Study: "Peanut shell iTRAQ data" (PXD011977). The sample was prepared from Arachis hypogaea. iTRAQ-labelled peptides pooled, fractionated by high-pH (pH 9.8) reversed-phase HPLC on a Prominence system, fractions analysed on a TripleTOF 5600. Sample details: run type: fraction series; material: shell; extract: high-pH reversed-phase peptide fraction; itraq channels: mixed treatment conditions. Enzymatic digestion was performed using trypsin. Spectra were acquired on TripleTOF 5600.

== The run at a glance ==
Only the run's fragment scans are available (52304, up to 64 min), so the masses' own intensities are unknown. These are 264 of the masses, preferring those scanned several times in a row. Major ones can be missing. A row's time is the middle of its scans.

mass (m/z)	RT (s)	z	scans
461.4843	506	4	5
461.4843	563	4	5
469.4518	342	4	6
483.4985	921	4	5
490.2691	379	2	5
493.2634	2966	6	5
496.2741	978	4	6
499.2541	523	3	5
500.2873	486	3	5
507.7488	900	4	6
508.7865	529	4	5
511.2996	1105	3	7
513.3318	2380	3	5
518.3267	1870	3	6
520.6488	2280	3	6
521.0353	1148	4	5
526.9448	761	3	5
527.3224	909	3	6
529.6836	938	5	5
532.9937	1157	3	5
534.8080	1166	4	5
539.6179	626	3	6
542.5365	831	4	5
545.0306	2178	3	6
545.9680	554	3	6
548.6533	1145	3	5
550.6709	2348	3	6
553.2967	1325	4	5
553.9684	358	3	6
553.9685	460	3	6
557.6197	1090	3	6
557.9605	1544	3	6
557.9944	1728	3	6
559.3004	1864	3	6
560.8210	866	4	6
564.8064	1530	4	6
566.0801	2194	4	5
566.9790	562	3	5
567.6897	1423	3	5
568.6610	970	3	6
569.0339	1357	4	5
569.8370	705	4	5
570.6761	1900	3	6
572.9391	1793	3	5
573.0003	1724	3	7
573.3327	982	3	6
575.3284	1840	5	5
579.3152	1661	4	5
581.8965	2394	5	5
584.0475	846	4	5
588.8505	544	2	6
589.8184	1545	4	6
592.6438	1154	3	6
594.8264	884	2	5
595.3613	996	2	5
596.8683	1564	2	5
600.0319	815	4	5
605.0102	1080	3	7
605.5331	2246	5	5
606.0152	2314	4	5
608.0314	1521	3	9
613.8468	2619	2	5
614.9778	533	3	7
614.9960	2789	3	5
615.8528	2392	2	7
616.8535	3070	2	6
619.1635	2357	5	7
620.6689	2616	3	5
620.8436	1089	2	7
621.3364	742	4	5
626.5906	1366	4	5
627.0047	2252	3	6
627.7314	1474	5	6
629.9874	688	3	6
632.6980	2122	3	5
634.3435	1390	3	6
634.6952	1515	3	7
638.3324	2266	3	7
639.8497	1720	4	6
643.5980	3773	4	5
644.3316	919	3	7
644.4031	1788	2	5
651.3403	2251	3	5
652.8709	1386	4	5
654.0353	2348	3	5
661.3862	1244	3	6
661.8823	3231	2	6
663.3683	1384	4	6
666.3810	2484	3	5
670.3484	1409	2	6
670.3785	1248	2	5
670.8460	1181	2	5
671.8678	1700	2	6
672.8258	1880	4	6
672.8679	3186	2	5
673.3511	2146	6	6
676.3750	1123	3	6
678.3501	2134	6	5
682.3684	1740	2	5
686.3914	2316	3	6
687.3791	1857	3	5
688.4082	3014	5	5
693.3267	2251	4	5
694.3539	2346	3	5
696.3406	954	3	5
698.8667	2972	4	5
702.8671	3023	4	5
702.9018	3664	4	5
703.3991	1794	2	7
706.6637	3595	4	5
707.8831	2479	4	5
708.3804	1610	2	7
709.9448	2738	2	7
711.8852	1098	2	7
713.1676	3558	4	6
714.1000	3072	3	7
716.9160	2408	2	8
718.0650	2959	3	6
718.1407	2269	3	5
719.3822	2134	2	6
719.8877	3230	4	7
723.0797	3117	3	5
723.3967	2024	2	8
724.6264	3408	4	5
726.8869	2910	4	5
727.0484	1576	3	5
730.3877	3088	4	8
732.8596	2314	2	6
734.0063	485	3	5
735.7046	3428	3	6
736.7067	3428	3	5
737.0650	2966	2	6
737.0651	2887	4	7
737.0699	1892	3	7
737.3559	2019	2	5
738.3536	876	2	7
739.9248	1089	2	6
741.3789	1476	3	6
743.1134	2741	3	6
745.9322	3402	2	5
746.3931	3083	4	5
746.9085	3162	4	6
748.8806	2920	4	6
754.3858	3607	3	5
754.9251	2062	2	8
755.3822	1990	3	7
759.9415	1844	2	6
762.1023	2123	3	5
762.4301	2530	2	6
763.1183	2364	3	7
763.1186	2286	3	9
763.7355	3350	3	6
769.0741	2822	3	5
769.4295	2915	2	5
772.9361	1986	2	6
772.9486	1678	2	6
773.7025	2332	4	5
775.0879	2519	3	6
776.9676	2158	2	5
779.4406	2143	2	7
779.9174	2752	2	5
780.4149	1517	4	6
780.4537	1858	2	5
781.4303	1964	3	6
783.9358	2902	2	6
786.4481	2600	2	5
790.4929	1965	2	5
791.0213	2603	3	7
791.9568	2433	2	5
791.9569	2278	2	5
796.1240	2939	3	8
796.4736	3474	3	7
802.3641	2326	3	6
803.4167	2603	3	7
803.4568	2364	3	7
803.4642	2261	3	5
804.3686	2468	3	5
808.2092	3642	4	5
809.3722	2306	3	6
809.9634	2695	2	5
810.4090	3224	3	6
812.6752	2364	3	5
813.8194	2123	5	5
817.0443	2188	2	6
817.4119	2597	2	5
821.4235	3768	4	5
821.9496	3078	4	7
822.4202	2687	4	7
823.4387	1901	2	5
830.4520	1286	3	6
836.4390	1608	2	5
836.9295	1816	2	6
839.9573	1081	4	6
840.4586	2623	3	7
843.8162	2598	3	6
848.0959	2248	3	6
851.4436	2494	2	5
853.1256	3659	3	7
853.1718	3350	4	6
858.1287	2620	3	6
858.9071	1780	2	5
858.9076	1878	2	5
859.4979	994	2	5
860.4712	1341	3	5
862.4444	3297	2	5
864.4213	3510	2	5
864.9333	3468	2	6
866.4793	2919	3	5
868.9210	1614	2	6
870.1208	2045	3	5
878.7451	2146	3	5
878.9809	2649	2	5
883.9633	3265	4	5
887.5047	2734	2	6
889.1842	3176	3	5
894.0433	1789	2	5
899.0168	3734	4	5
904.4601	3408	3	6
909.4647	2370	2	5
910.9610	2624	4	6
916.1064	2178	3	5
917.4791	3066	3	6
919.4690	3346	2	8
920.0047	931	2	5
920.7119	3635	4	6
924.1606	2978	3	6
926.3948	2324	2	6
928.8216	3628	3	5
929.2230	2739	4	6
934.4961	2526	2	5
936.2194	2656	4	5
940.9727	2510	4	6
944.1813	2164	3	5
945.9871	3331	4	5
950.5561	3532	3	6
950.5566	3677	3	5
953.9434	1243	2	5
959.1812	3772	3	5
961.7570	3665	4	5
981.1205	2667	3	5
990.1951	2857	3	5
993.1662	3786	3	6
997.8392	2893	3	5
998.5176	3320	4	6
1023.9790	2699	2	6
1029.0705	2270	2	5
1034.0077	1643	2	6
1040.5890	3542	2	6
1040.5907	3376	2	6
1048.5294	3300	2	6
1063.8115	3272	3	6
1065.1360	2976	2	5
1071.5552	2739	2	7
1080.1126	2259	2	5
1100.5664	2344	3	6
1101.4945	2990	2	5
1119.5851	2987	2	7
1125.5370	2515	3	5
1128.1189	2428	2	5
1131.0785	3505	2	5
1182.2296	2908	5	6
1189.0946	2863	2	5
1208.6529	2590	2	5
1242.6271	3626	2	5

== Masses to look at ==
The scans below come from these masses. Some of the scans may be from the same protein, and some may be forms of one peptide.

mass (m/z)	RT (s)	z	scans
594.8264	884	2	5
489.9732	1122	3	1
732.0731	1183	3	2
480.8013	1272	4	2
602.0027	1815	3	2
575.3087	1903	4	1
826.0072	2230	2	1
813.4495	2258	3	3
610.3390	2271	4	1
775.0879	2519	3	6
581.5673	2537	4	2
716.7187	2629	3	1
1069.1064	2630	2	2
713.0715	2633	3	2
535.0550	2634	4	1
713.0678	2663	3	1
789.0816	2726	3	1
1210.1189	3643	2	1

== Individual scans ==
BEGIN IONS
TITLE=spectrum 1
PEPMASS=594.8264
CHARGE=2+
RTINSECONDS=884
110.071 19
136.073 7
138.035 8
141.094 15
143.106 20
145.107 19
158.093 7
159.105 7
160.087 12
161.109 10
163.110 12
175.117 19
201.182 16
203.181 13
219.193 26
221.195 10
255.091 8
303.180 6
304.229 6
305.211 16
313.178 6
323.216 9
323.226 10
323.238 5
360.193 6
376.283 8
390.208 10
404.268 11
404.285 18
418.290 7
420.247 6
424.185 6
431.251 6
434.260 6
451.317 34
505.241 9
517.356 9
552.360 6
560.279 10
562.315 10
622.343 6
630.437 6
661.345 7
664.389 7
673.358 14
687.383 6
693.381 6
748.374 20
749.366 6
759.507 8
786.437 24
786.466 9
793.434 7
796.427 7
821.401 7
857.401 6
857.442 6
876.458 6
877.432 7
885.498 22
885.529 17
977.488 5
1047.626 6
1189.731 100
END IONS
Putative IDs: unidentified

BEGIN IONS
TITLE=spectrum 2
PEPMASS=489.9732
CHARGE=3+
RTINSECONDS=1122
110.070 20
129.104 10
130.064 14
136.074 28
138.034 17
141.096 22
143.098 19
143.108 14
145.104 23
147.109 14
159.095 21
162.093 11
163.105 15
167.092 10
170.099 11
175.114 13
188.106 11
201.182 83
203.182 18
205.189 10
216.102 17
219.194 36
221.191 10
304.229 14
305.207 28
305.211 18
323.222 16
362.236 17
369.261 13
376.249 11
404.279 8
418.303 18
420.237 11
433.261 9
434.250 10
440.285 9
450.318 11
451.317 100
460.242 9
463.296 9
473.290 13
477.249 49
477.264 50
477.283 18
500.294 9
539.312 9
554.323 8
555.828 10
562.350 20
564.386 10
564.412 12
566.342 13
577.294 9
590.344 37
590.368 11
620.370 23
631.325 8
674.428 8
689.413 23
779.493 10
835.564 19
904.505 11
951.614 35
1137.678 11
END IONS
Putative IDs:
- [iTRAQ8plex]-GDIVSQLK[iTRAQ8plex] (80%)
Source protein: asparagine--tRNA ligase (Ahy_B03g064722, A0A445A062), if the peptide is right
Interpreted peaks:
451.317 → y1
564.412 → y2
779.493 → y4
362.236 → b1
477.264 → b2
590.344 → b3
689.413 → b4
904.505 → b6
562.350 → a3
305.211 → whole tag

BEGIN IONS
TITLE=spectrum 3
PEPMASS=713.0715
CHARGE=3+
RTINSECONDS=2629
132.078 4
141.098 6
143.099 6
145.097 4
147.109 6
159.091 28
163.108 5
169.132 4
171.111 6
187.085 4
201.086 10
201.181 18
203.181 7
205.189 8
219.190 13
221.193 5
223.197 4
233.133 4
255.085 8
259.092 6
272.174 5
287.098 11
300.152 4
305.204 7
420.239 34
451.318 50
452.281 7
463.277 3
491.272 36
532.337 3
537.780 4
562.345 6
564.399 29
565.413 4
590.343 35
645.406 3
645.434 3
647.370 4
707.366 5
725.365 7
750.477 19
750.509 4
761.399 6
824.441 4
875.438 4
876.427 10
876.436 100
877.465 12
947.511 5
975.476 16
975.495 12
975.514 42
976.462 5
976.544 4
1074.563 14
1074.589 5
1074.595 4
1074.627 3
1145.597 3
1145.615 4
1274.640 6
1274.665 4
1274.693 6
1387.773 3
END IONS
Putative IDs:
- [iTRAQ8plex]-DAVGNDVVAELWLK[iTRAQ8plex] (99%)
Source protein: a variant or close relative of plastoquinol--plastocyanin reductase (Ahy_A08g039704, A0A445BX16)
Interpreted peaks:
451.318 → y1
564.399 → y2
750.477 → y3
420.239 → b1
491.272 → b2
590.343 → b3
647.370 → b4
761.399 → b5
876.436 → b6
975.514 → b7
1074.563 → b8
1145.615 → b9
1274.665 → b10
463.277 → a2
562.345 → a3
947.511 → a7
171.111 → int(AV)
201.086 → int(AE)
287.098 → int(GND)
159.091 → W immonium

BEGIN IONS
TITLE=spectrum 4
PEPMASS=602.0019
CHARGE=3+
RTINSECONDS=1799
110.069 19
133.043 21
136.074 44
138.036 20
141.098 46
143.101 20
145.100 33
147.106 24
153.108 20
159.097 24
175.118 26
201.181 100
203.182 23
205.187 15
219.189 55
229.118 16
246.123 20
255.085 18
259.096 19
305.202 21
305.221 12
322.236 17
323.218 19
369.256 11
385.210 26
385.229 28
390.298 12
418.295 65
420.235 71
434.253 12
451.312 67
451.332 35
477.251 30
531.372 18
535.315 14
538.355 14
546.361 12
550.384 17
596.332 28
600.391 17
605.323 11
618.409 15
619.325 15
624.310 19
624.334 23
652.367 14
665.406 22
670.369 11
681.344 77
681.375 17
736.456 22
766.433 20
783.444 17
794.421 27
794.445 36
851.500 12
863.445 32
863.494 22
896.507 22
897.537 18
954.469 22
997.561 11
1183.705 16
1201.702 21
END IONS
Putative IDs:
- [iTRAQ8plex]-DGFGLC[Carbamidomethyl]LADVK[iTRAQ8plex] via the M+1 peak (99%)
Source protein: glycerophosphodiester phosphodiesterase (Ahy_A03g014707, A0A445DYK5)
Interpreted peaks:
451.312 → y1
550.384 → y2
665.406 → y3
736.456 → y4
420.235 → b1
477.251 → b2
624.334 → b3
681.344 → b4
794.445 → b5
954.469 → b6
596.332 → a3
766.433 → a5
133.043 → C(cam) immonium

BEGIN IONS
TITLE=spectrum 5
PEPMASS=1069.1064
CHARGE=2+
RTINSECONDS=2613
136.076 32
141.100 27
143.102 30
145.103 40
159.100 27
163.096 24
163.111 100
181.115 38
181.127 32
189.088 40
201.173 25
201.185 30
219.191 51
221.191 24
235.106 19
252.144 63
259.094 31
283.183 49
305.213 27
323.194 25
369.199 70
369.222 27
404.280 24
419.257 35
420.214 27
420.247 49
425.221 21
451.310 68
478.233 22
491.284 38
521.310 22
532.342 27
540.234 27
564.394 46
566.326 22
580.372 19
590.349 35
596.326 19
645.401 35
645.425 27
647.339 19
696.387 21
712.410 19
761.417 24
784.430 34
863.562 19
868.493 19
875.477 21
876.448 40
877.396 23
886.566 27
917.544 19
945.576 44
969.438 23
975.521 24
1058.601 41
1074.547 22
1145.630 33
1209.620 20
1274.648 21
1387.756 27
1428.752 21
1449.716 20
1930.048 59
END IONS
The same neutral mass as scan 3, at another charge and at about the same time. Recurring here: that scan's b3, b5, b6, b7, b9, b10, y1 and y2.
Putative IDs:
- [iTRAQ8plex]-DAVGNDVVAELWLK[iTRAQ8plex] (99%)
Source protein: a variant or close relative of plastoquinol--plastocyanin reductase (Ahy_A08g039704, A0A445BX16)
Interpreted peaks:
451.310 → y1
564.394 → y2
863.562 → y4
420.247 → b1
491.284 → b2
590.349 → b3
761.417 → b5
876.448 → b6
975.521 → b7
1145.630 → b9
1274.648 → b10
1387.756 → b11

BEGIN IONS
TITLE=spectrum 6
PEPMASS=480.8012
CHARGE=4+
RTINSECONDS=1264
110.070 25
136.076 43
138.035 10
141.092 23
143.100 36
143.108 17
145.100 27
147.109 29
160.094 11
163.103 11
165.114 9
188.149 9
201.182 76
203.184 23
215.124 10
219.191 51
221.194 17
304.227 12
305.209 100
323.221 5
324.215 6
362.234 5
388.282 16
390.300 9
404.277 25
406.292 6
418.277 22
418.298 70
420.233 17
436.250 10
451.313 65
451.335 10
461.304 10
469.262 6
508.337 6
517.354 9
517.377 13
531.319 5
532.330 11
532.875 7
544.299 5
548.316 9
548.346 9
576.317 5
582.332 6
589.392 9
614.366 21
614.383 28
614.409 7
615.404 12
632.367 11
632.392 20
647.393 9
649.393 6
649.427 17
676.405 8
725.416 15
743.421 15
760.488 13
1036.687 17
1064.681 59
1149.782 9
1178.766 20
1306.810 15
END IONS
Putative IDs:
- [iTRAQ8plex]-IVDK[iTRAQ8plex]LEYK[iTRAQ8plex] (99%)
Source protein: N-alpha-acetyltransferase (Ahy_B09g094773, A0A444XCT0)
Interpreted peaks:
451.313 → y1
614.383 → y2
743.421 → y3
418.298 → b1
632.392 → b3
1064.681 → b4
589.392 → b5²⁺
1306.810 → b6
725.416 → y3-H2O
390.300 → a1
760.488 → int(VDK[iTRAQ8plex]L)
136.076 → Y immonium

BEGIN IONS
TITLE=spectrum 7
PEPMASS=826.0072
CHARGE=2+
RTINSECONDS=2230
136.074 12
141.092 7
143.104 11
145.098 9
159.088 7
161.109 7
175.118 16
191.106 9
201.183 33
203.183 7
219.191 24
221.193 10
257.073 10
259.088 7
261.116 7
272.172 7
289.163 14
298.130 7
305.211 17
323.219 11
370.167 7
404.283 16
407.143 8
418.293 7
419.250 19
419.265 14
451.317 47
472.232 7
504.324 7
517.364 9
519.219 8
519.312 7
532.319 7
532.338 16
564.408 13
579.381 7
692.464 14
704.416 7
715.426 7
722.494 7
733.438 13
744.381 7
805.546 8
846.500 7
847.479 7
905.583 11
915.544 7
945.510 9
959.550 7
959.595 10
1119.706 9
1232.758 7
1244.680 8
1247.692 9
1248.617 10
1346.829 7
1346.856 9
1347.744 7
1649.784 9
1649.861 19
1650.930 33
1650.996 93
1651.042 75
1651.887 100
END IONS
Putative IDs:
- [iTRAQ8plex]-NIWQILQK[iTRAQ8plex] (80%)
Interpreted peaks:
451.317 → y1
579.381 → y2
692.464 → y3
805.546 → y4
1232.758 → y7
419.250 → b1
532.338 → b2
959.550 → b5
305.211 → whole tag

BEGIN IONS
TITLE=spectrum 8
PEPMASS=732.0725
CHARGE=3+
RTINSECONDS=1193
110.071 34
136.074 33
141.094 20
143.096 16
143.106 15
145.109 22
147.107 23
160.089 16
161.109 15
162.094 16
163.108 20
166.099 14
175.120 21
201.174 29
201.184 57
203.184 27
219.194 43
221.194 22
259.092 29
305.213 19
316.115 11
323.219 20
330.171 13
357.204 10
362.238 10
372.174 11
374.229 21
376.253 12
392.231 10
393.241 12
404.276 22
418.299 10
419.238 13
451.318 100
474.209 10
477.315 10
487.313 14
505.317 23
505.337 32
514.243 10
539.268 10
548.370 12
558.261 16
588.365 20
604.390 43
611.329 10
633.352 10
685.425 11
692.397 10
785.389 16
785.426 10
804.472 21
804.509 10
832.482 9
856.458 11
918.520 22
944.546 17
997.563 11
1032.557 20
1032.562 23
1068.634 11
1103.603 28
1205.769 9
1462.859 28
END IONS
Putative IDs:
- [iTRAQ8plex]-SLVEANNAFLENHK[iTRAQ8plex] (99%)
Source protein: N-alpha-acetyltransferase (Ahy_B09g094773, A0A444XCT0)
Interpreted peaks:
451.318 → y1
944.546 → y5
604.390 → b3
804.472 → b5
918.520 → b6
1032.562 → b7
1103.603 → b8
487.313 → b2-H2O
110.071 → H immonium
305.213 → whole tag

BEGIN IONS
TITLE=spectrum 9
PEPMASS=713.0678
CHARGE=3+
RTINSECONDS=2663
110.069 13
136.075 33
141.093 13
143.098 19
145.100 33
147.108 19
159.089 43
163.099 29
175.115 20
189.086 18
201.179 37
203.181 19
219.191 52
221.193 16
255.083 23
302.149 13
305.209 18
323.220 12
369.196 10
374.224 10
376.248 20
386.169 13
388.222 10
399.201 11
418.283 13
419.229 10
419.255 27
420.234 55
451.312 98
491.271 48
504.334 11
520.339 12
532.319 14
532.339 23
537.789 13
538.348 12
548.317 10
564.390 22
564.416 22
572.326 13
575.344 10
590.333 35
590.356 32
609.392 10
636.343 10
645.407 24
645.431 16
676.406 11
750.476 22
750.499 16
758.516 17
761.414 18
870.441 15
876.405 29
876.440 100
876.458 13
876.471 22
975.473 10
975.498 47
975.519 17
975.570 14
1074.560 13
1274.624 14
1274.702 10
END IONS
Same precursor as scan 3. Recurring here: that scan's b3, b5, b6, b7, b8, y1, y2 and y3.
Putative IDs:
- [iTRAQ8plex]-DAVGNDVVAELWLK[iTRAQ8plex] (99%)
Source protein: a variant or close relative of plastoquinol--plastocyanin reductase (Ahy_A08g039704, A0A445BX16)
Interpreted peaks:
451.312 → y1
564.390 → y2
750.476 → y3
532.319 → y6²⁺
420.234 → b1
491.271 → b2
590.333 → b3
761.414 → b5
876.440 → b6
975.498 → b7
1074.560 → b8
1274.624 → b10
975.570 → y5-NH3
572.326 → b3-H2O
159.089 → W immonium
305.209 → whole tag

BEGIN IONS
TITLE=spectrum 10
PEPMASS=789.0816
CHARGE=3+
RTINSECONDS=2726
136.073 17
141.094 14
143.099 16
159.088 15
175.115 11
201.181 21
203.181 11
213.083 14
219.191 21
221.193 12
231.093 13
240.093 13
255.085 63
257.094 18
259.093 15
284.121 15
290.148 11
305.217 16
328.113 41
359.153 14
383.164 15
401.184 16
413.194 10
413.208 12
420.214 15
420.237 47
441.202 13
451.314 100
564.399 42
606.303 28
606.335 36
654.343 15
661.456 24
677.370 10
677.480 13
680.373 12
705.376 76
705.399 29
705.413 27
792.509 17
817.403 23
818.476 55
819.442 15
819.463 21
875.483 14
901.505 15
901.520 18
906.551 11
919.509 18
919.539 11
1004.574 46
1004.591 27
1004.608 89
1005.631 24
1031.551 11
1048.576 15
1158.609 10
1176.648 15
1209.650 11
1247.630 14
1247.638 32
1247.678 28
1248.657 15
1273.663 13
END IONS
Putative IDs:
- [iTRAQ8plex]-DSFYVELDFPADPIK[iTRAQ8plex] via the M+1 peak (90%)
Source protein: Isomerase (Ahy_A02g006096, A0A445E971)
Interpreted peaks:
451.314 → y1
564.399 → y2
661.456 → y3
420.237 → b1
654.343 → b3
817.403 → b4
1158.609 → b7
136.073 → Y immonium

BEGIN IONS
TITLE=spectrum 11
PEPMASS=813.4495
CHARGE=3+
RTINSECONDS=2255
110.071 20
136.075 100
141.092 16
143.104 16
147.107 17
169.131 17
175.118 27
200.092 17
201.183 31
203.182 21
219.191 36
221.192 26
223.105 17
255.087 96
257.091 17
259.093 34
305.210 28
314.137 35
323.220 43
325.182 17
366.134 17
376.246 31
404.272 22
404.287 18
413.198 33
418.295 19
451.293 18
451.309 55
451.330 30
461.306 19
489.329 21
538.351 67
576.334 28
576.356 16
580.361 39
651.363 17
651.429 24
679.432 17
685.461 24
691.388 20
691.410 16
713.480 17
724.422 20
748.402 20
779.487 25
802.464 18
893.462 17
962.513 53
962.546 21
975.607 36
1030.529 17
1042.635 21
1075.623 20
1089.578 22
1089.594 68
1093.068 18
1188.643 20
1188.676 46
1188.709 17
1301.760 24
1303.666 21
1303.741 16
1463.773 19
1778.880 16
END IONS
Putative IDs:
- [iTRAQ8plex]-AISDGVDILDC[Carbamidomethyl]PVQLSK[iTRAQ8plex] (99%)
Source protein: glycerophosphodiester phosphodiesterase (Ahy_A03g014707, A0A445DYK5)
Interpreted peaks:
451.309 → y1
538.351 → y2
651.429 → y3
779.487 → y4
975.607 → y6
376.246 → b1
489.329 → b2
576.356 → b3
691.388 → b4
748.402 → b5
962.513 → b7
1188.676 → b9
325.182 → int(PVQ)
305.210 → whole tag

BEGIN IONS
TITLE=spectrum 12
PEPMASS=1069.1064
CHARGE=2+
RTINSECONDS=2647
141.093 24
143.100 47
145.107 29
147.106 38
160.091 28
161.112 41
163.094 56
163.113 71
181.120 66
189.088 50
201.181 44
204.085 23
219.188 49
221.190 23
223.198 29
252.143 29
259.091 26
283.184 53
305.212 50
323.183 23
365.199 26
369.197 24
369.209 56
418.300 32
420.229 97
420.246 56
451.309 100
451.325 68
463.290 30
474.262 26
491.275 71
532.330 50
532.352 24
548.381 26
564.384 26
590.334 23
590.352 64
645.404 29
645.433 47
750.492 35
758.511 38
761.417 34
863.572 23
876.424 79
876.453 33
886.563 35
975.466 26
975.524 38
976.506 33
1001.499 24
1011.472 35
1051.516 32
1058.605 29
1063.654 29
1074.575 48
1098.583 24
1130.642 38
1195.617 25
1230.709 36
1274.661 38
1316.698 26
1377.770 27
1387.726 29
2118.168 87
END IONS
The same precursor as scan 5. The peaks in common include scan 5's b1, b2, b3, b5, b7, b10, b11 and y4.
Putative IDs:
- [iTRAQ8plex]-DAVGNDVVAELWLK[iTRAQ8plex] (99%)
Source protein: a variant or close relative of plastoquinol--plastocyanin reductase (Ahy_A08g039704, A0A445BX16)
Interpreted peaks:
451.325 → y1
750.492 → y3
863.572 → y4
1063.654 → y6
420.246 → b1
491.275 → b2
590.352 → b3
761.417 → b5
876.424 → b6
975.524 → b7
1074.575 → b8
1274.661 → b10
1387.726 → b11
463.290 → a2
305.212 → whole tag

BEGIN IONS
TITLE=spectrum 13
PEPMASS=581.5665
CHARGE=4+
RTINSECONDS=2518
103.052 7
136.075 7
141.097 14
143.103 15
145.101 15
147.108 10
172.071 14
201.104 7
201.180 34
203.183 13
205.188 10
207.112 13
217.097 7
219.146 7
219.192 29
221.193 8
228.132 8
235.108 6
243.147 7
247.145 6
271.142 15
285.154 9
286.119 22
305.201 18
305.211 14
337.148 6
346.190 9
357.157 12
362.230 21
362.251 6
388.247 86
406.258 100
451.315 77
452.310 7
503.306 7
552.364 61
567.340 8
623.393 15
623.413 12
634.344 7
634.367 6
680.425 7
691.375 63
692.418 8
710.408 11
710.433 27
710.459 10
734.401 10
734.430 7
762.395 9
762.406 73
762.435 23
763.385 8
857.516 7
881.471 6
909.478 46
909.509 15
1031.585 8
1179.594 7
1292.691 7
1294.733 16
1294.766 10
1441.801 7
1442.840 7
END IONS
Putative IDs:
- [iTRAQ8plex]-TPMGAFVGNLSSFSATK[iTRAQ8plex] (99%)
Source protein: a variant or close relative of Uncharacterized protein (Ahy_A01g000656, A0A445EKU2)
Interpreted peaks:
451.315 → y1
552.364 → y2
623.413 → y3
710.433 → y4
857.516 → y5
1031.585 → y7
406.258 → b1
503.306 → b2
634.344 → b3
691.375 → b4
762.406 → b5
909.478 → b6
1179.594 → b9
1292.691 → b10
692.418 → y4-H2O
172.071 → int(GN)
207.112 → int(SF-CO)
217.097 → int(SF-H2O)
228.132 → int(NL)
235.108 → int(SF)
247.145 → int(FV)
271.142 → int(VGN)
285.154 → int(GNL)
286.119 → int(PMG)
357.157 → int(PMGA)
305.211 → whole tag

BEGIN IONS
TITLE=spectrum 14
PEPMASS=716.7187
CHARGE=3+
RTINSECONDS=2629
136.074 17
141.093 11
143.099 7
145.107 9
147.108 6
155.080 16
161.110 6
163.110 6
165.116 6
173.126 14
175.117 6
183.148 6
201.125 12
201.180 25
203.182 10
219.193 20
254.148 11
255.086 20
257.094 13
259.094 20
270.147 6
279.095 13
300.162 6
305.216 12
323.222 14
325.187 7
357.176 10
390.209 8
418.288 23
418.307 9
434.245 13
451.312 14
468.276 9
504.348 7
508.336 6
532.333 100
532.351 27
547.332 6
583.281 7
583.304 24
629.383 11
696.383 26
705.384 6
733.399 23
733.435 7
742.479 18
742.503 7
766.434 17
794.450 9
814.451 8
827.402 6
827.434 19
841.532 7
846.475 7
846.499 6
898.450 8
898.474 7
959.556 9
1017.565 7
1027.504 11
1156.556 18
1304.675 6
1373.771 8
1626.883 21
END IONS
Putative IDs:
- [iTRAQ8plex]-YDLMAEEILGNSGK[iTRAQ8plex] (99%)
Source protein: Nuclear pore complex protein NUP205 (Ahy_A08g040763, A0A445C0L4)
Interpreted peaks:
451.312 → y1
508.336 → y2
766.434 → y5
468.276 → b1
583.304 → b2
696.383 → b3
827.434 → b4
898.474 → b5
1027.504 → b6
1156.556 → b7
1304.675 → y10-NH3
136.074 → Y immonium

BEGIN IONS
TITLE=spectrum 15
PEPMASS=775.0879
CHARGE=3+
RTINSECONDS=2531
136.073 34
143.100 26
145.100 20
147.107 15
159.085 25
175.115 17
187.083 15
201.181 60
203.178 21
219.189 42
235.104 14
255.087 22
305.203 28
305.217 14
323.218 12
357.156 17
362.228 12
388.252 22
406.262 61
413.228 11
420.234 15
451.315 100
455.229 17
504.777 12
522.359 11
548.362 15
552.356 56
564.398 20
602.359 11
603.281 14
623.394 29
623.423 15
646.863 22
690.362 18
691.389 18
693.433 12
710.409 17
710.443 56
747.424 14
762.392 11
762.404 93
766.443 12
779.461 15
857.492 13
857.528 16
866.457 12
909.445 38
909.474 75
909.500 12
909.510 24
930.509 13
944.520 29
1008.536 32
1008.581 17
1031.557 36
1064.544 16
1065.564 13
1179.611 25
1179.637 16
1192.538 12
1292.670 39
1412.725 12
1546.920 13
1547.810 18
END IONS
Same neutral mass as scan 13, in a different charge state and at about the same time. The peaks in common include scan 13's b1, b5, b6, b9, b10, y1, y2 and y4.
Putative IDs:
- [iTRAQ8plex]-TPMGAFVGNLSSFSATK[iTRAQ8plex] (99%)
Source protein: a variant or close relative of Uncharacterized protein (Ahy_A01g000656, A0A445EKU2)
Interpreted peaks:
451.315 → y1
552.356 → y2
623.394 → y3
710.443 → y4
857.492 → y5
944.520 → y6
1031.557 → y7
406.262 → b1
762.404 → b5
909.474 → b6
1008.536 → b7
1065.564 → b8
1179.611 → b9
1292.670 → b10
357.156 → int(PMGA)

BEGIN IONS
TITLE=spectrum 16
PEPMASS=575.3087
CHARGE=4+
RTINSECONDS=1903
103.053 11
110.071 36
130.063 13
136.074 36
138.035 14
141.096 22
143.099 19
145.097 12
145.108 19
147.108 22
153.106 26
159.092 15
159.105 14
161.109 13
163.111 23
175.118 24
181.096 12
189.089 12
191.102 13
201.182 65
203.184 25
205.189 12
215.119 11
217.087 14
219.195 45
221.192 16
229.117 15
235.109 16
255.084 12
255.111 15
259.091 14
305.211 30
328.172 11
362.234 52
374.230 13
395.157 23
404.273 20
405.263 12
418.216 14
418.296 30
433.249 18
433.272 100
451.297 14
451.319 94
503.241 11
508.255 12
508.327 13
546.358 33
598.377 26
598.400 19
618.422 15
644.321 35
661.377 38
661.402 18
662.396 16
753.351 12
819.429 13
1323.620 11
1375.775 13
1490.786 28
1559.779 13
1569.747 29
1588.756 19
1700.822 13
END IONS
Putative IDs:
- [iTRAQ8plex]-GALDFDEDRYTLFK[iTRAQ8plex] (99%)
Source protein: RING-type E3 ubiquitin transferase (Ahy_A06g027180, A0A445CMU9)
Interpreted peaks:
451.319 → y1
598.377 → y2
1375.775 → y8
1490.786 → y9
819.429 → y10²⁺
362.234 → b1
433.272 → b2
546.358 → b3
661.377 → b4
1700.822 → b12
1569.747 → b11-H2O
136.074 → Y immonium
305.211 → whole tag

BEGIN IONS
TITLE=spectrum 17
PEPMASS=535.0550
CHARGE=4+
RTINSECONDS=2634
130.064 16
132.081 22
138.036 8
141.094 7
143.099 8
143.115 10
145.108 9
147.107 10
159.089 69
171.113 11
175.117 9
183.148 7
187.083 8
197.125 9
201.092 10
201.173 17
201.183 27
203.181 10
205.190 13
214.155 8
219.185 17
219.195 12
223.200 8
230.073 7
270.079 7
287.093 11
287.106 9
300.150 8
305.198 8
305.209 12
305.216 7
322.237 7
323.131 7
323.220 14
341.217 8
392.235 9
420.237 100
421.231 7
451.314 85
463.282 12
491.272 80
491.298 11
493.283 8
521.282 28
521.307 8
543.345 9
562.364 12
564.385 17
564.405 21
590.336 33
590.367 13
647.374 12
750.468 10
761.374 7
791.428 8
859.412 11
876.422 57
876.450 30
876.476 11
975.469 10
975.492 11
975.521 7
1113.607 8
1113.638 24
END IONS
The same neutral mass as scan 3, in a different charge state and at about the same time. Shared peaks include that scan's b2, b3, b4, b6, b7, y1, y2 and y3.
Putative IDs:
- [iTRAQ8plex]-DAVGNDVVAELWLK[iTRAQ8plex] (99%)
Source protein: a variant or close relative of plastoquinol--plastocyanin reductase (Ahy_A08g039704, A0A445BX16)
Interpreted peaks:
451.314 → y1
564.405 → y2
750.468 → y3
420.237 → b1
491.272 → b2
590.336 → b3
647.374 → b4
876.450 → b6
975.492 → b7
859.412 → b6-NH3
392.235 → a1
463.282 → a2
143.115 → int(AV-CO)
171.113 → int(AV)
159.089 → W immonium
305.209 → whole tag

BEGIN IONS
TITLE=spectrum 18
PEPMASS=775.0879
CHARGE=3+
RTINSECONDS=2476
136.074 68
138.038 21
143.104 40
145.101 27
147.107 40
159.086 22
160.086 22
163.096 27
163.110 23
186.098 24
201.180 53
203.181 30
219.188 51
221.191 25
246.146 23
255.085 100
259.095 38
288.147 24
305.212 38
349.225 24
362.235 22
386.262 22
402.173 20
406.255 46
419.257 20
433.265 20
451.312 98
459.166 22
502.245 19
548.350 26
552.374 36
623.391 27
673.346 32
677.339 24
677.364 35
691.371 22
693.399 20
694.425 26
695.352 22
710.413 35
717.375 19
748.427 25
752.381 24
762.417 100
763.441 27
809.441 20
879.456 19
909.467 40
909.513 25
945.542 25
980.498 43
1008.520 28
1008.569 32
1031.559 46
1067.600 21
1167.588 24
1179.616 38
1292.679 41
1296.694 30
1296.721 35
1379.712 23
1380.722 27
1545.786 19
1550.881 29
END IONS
Same precursor as scan 15. The peaks in common include that scan's b5, b6, b7, b9, b10, y1, y3 and y7.
Putative IDs:
- [iTRAQ8plex]-TPMGAFVGNLSSFSATK[iTRAQ8plex] (99%)
Source protein: a variant or close relative of Uncharacterized protein (Ahy_A01g000656, A0A445EKU2)
Interpreted peaks:
451.312 → y1
552.374 → y2
623.391 → y3
1031.559 → y7
406.255 → b1
691.371 → b4
762.417 → b5
909.467 → b6
1008.520 → b7
1179.616 → b9
1292.679 → b10
1379.712 → b11
693.399 → y4-NH3
673.346 → b4-H2O
1380.722 → b11 13C

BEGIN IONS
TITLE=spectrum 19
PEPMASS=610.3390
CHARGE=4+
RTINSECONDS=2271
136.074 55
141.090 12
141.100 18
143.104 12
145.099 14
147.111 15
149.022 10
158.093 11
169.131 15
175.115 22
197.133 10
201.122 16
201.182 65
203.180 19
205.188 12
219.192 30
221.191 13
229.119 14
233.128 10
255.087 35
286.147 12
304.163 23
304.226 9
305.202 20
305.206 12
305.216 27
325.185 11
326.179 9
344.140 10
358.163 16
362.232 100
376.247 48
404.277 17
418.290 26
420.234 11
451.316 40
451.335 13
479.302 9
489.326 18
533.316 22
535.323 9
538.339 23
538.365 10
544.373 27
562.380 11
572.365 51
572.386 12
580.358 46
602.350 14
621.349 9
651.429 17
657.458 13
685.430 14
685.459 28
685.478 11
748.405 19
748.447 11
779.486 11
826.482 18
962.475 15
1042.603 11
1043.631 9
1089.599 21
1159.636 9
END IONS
Same neutral mass as scan 11, in a different charge state and at about the same time. The peaks in common include scan 11's b1, b2, b5, y1, y2, y3 and y4.
Putative IDs:
- [iTRAQ8plex]-AISDGVDILDC[Carbamidomethyl]PVQLSK[iTRAQ8plex] (90%)
Source protein: glycerophosphodiester phosphodiesterase (Ahy_A03g014707, A0A445DYK5)
Interpreted peaks:
451.316 → y1
538.339 → y2
651.429 → y3
779.486 → y4
376.247 → b1
489.326 → b2
748.405 → b5
479.302 → y6-H2O²⁺

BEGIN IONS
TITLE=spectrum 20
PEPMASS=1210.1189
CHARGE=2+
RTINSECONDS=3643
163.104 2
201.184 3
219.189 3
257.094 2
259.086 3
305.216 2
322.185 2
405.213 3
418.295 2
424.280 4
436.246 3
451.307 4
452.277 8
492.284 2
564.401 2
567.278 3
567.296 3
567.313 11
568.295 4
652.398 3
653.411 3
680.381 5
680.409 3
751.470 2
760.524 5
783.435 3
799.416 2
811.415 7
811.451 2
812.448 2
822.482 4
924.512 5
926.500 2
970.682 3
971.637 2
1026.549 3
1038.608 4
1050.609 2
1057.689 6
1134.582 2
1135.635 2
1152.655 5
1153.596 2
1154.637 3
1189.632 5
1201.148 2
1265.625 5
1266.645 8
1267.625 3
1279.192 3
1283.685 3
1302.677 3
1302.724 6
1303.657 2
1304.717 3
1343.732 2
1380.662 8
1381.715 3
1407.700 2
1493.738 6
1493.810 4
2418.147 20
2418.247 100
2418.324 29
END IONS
Putative IDs:
- [iTRAQ8plex]-FDLMLLDM[Oxidation]GSEGQVAGLFR (90%)
Source protein: Glucosamine/galactosamine-6-phosphate isomerase domain-containing protein (Ahy_A07g034189, A0A445CB67)
Interpreted peaks:
322.185 → y2
492.284 → y4
1267.625 → y12
452.277 → b1
567.313 → b2
680.381 → b3
811.415 → b4
924.512 → b5
424.280 → a1
652.398 → a3
783.435 → a4

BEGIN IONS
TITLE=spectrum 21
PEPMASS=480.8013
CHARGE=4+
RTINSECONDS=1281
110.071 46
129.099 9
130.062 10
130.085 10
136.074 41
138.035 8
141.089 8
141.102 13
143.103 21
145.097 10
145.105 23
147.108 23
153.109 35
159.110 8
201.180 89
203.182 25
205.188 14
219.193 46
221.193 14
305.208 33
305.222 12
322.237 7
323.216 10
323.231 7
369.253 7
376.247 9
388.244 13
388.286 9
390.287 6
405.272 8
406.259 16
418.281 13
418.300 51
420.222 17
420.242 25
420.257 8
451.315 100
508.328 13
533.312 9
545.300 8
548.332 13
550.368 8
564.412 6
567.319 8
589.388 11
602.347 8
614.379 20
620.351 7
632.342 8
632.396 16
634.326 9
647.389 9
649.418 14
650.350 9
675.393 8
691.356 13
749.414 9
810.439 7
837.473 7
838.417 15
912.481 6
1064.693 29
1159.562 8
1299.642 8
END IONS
Same precursor as scan 6 and at about the same time. Recurring here: that scan's b1, b3, b4, b5²⁺, y1 and y2.
Putative IDs:
- [iTRAQ8plex]-IVDK[iTRAQ8plex]LEYK[iTRAQ8plex] (99%)
Source protein: N-alpha-acetyltransferase (Ahy_B09g094773, A0A444XCT0)
Interpreted peaks:
451.315 → y1
614.379 → y2
418.300 → b1
632.396 → b3
1064.693 → b4
589.388 → b5²⁺
420.242 → y4-NH3²⁺
136.074 → Y immonium

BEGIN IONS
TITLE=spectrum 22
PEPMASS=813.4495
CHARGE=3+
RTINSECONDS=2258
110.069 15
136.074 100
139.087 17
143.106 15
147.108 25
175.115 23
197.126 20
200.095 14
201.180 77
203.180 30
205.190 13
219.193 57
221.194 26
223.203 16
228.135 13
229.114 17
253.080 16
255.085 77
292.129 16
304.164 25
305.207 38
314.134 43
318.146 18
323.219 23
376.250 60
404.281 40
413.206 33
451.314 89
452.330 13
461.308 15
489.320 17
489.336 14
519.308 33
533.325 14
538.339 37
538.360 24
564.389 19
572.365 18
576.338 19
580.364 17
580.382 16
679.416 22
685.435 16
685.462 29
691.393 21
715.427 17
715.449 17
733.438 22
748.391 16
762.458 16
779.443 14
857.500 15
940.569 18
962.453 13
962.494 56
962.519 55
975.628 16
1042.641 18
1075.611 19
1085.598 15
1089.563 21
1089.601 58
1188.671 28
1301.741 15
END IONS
The same precursor as scan 11 and at about the same time. Recurring here: that scan's b1, b2, b4, b7, b9, y1, y2 and y6.
Putative IDs:
- [iTRAQ8plex]-AISDGVDILDC[Carbamidomethyl]PVQLSK[iTRAQ8plex] (99%)
Source protein: glycerophosphodiester phosphodiesterase (Ahy_A03g014707, A0A445DYK5)
Interpreted peaks:
451.314 → y1
538.360 → y2
975.628 → y6
376.250 → b1
489.336 → b2
691.393 → b4
962.519 → b7
1075.611 → b8
1188.671 → b9
762.458 → y4-NH3

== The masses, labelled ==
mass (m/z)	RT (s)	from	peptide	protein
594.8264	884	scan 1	unknown	-
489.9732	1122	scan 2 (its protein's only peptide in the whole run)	[iTRAQ8plex]-GDIVSQLK[iTRAQ8plex] (uncertain)	asparagine--tRNA ligase (A0A445A062), if the peptide is right (rests on one peptide)
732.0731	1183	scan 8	[iTRAQ8plex]-SLVEANNAFLENHK[iTRAQ8plex]	N-alpha-acetyltransferase (A0A444XCT0)
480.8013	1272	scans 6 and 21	[iTRAQ8plex]-IVDK[iTRAQ8plex]LEYK[iTRAQ8plex]	N-alpha-acetyltransferase (A0A444XCT0)
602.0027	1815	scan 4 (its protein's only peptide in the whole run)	[iTRAQ8plex]-DGFGLC[Carbamidomethyl]LADVK[iTRAQ8plex] via the M+1 peak	glycerophosphodiester phosphodiesterase (A0A445DYK5) (rests on one peptide)
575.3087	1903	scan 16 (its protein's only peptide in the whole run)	[iTRAQ8plex]-GALDFDEDRYTLFK[iTRAQ8plex]	RING-type E3 ubiquitin transferase (A0A445CMU9) (rests on one peptide)
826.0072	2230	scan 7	[iTRAQ8plex]-NIWQILQK[iTRAQ8plex] (uncertain)	-
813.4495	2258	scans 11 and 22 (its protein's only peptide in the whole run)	[iTRAQ8plex]-AISDGVDILDC[Carbamidomethyl]PVQLSK[iTRAQ8plex]	glycerophosphodiester phosphodiesterase (A0A445DYK5) (rests on one peptide)
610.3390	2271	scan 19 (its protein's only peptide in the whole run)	[iTRAQ8plex]-AISDGVDILDC[Carbamidomethyl]PVQLSK[iTRAQ8plex]	glycerophosphodiester phosphodiesterase (A0A445DYK5) (rests on one peptide)
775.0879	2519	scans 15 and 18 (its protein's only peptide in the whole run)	[iTRAQ8plex]-TPMGAFVGNLSSFSATK[iTRAQ8plex]	a variant or close relative of Uncharacterized protein (A0A445EKU2) (rests on one peptide)
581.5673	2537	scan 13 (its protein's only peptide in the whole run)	[iTRAQ8plex]-TPMGAFVGNLSSFSATK[iTRAQ8plex]	a variant or close relative of Uncharacterized protein (A0A445EKU2) (rests on one peptide)
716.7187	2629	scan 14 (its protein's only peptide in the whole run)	[iTRAQ8plex]-YDLMAEEILGNSGK[iTRAQ8plex]	Nuclear pore complex protein NUP205 (A0A445C0L4) (rests on one peptide)
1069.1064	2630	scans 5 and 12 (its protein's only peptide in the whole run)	[iTRAQ8plex]-DAVGNDVVAELWLK[iTRAQ8plex]	a variant or close relative of plastoquinol--plastocyanin reductase (A0A445BX16) (rests on one peptide)
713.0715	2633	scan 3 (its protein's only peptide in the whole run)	[iTRAQ8plex]-DAVGNDVVAELWLK[iTRAQ8plex]	a variant or close relative of plastoquinol--plastocyanin reductase (A0A445BX16) (rests on one peptide)
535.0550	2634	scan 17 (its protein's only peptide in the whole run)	[iTRAQ8plex]-DAVGNDVVAELWLK[iTRAQ8plex]	a variant or close relative of plastoquinol--plastocyanin reductase (A0A445BX16) (rests on one peptide)
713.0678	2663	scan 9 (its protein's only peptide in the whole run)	[iTRAQ8plex]-DAVGNDVVAELWLK[iTRAQ8plex]	a variant or close relative of plastoquinol--plastocyanin reductase (A0A445BX16) (rests on one peptide)
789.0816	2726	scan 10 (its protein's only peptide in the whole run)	[iTRAQ8plex]-DSFYVELDFPADPIK[iTRAQ8plex] via the M+1 peak	Isomerase (A0A445E971) (rests on one peptide)
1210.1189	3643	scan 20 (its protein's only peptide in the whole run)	[iTRAQ8plex]-FDLMLLDM[Oxidation]GSEGQVAGLFR	Glucosamine/galactosamine-6-phosphate isomerase domain-containing protein (A0A445CB67) (rests on one peptide)

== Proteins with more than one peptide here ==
- Scans 4, 11, 19 and 22: 2 peptides of glycerophosphodiester phosphodiesterase (Ahy_A03g014707, A0A445DYK5). These scans cover residues 170-180 and 452-468 of its 828 residues.
- Scans 6, 8 and 21: 2 peptides of N-alpha-acetyltransferase (Ahy_B09g094773, A0A444XCT0). These scans cover residues 219-226 and 750-763 of its 901 residues.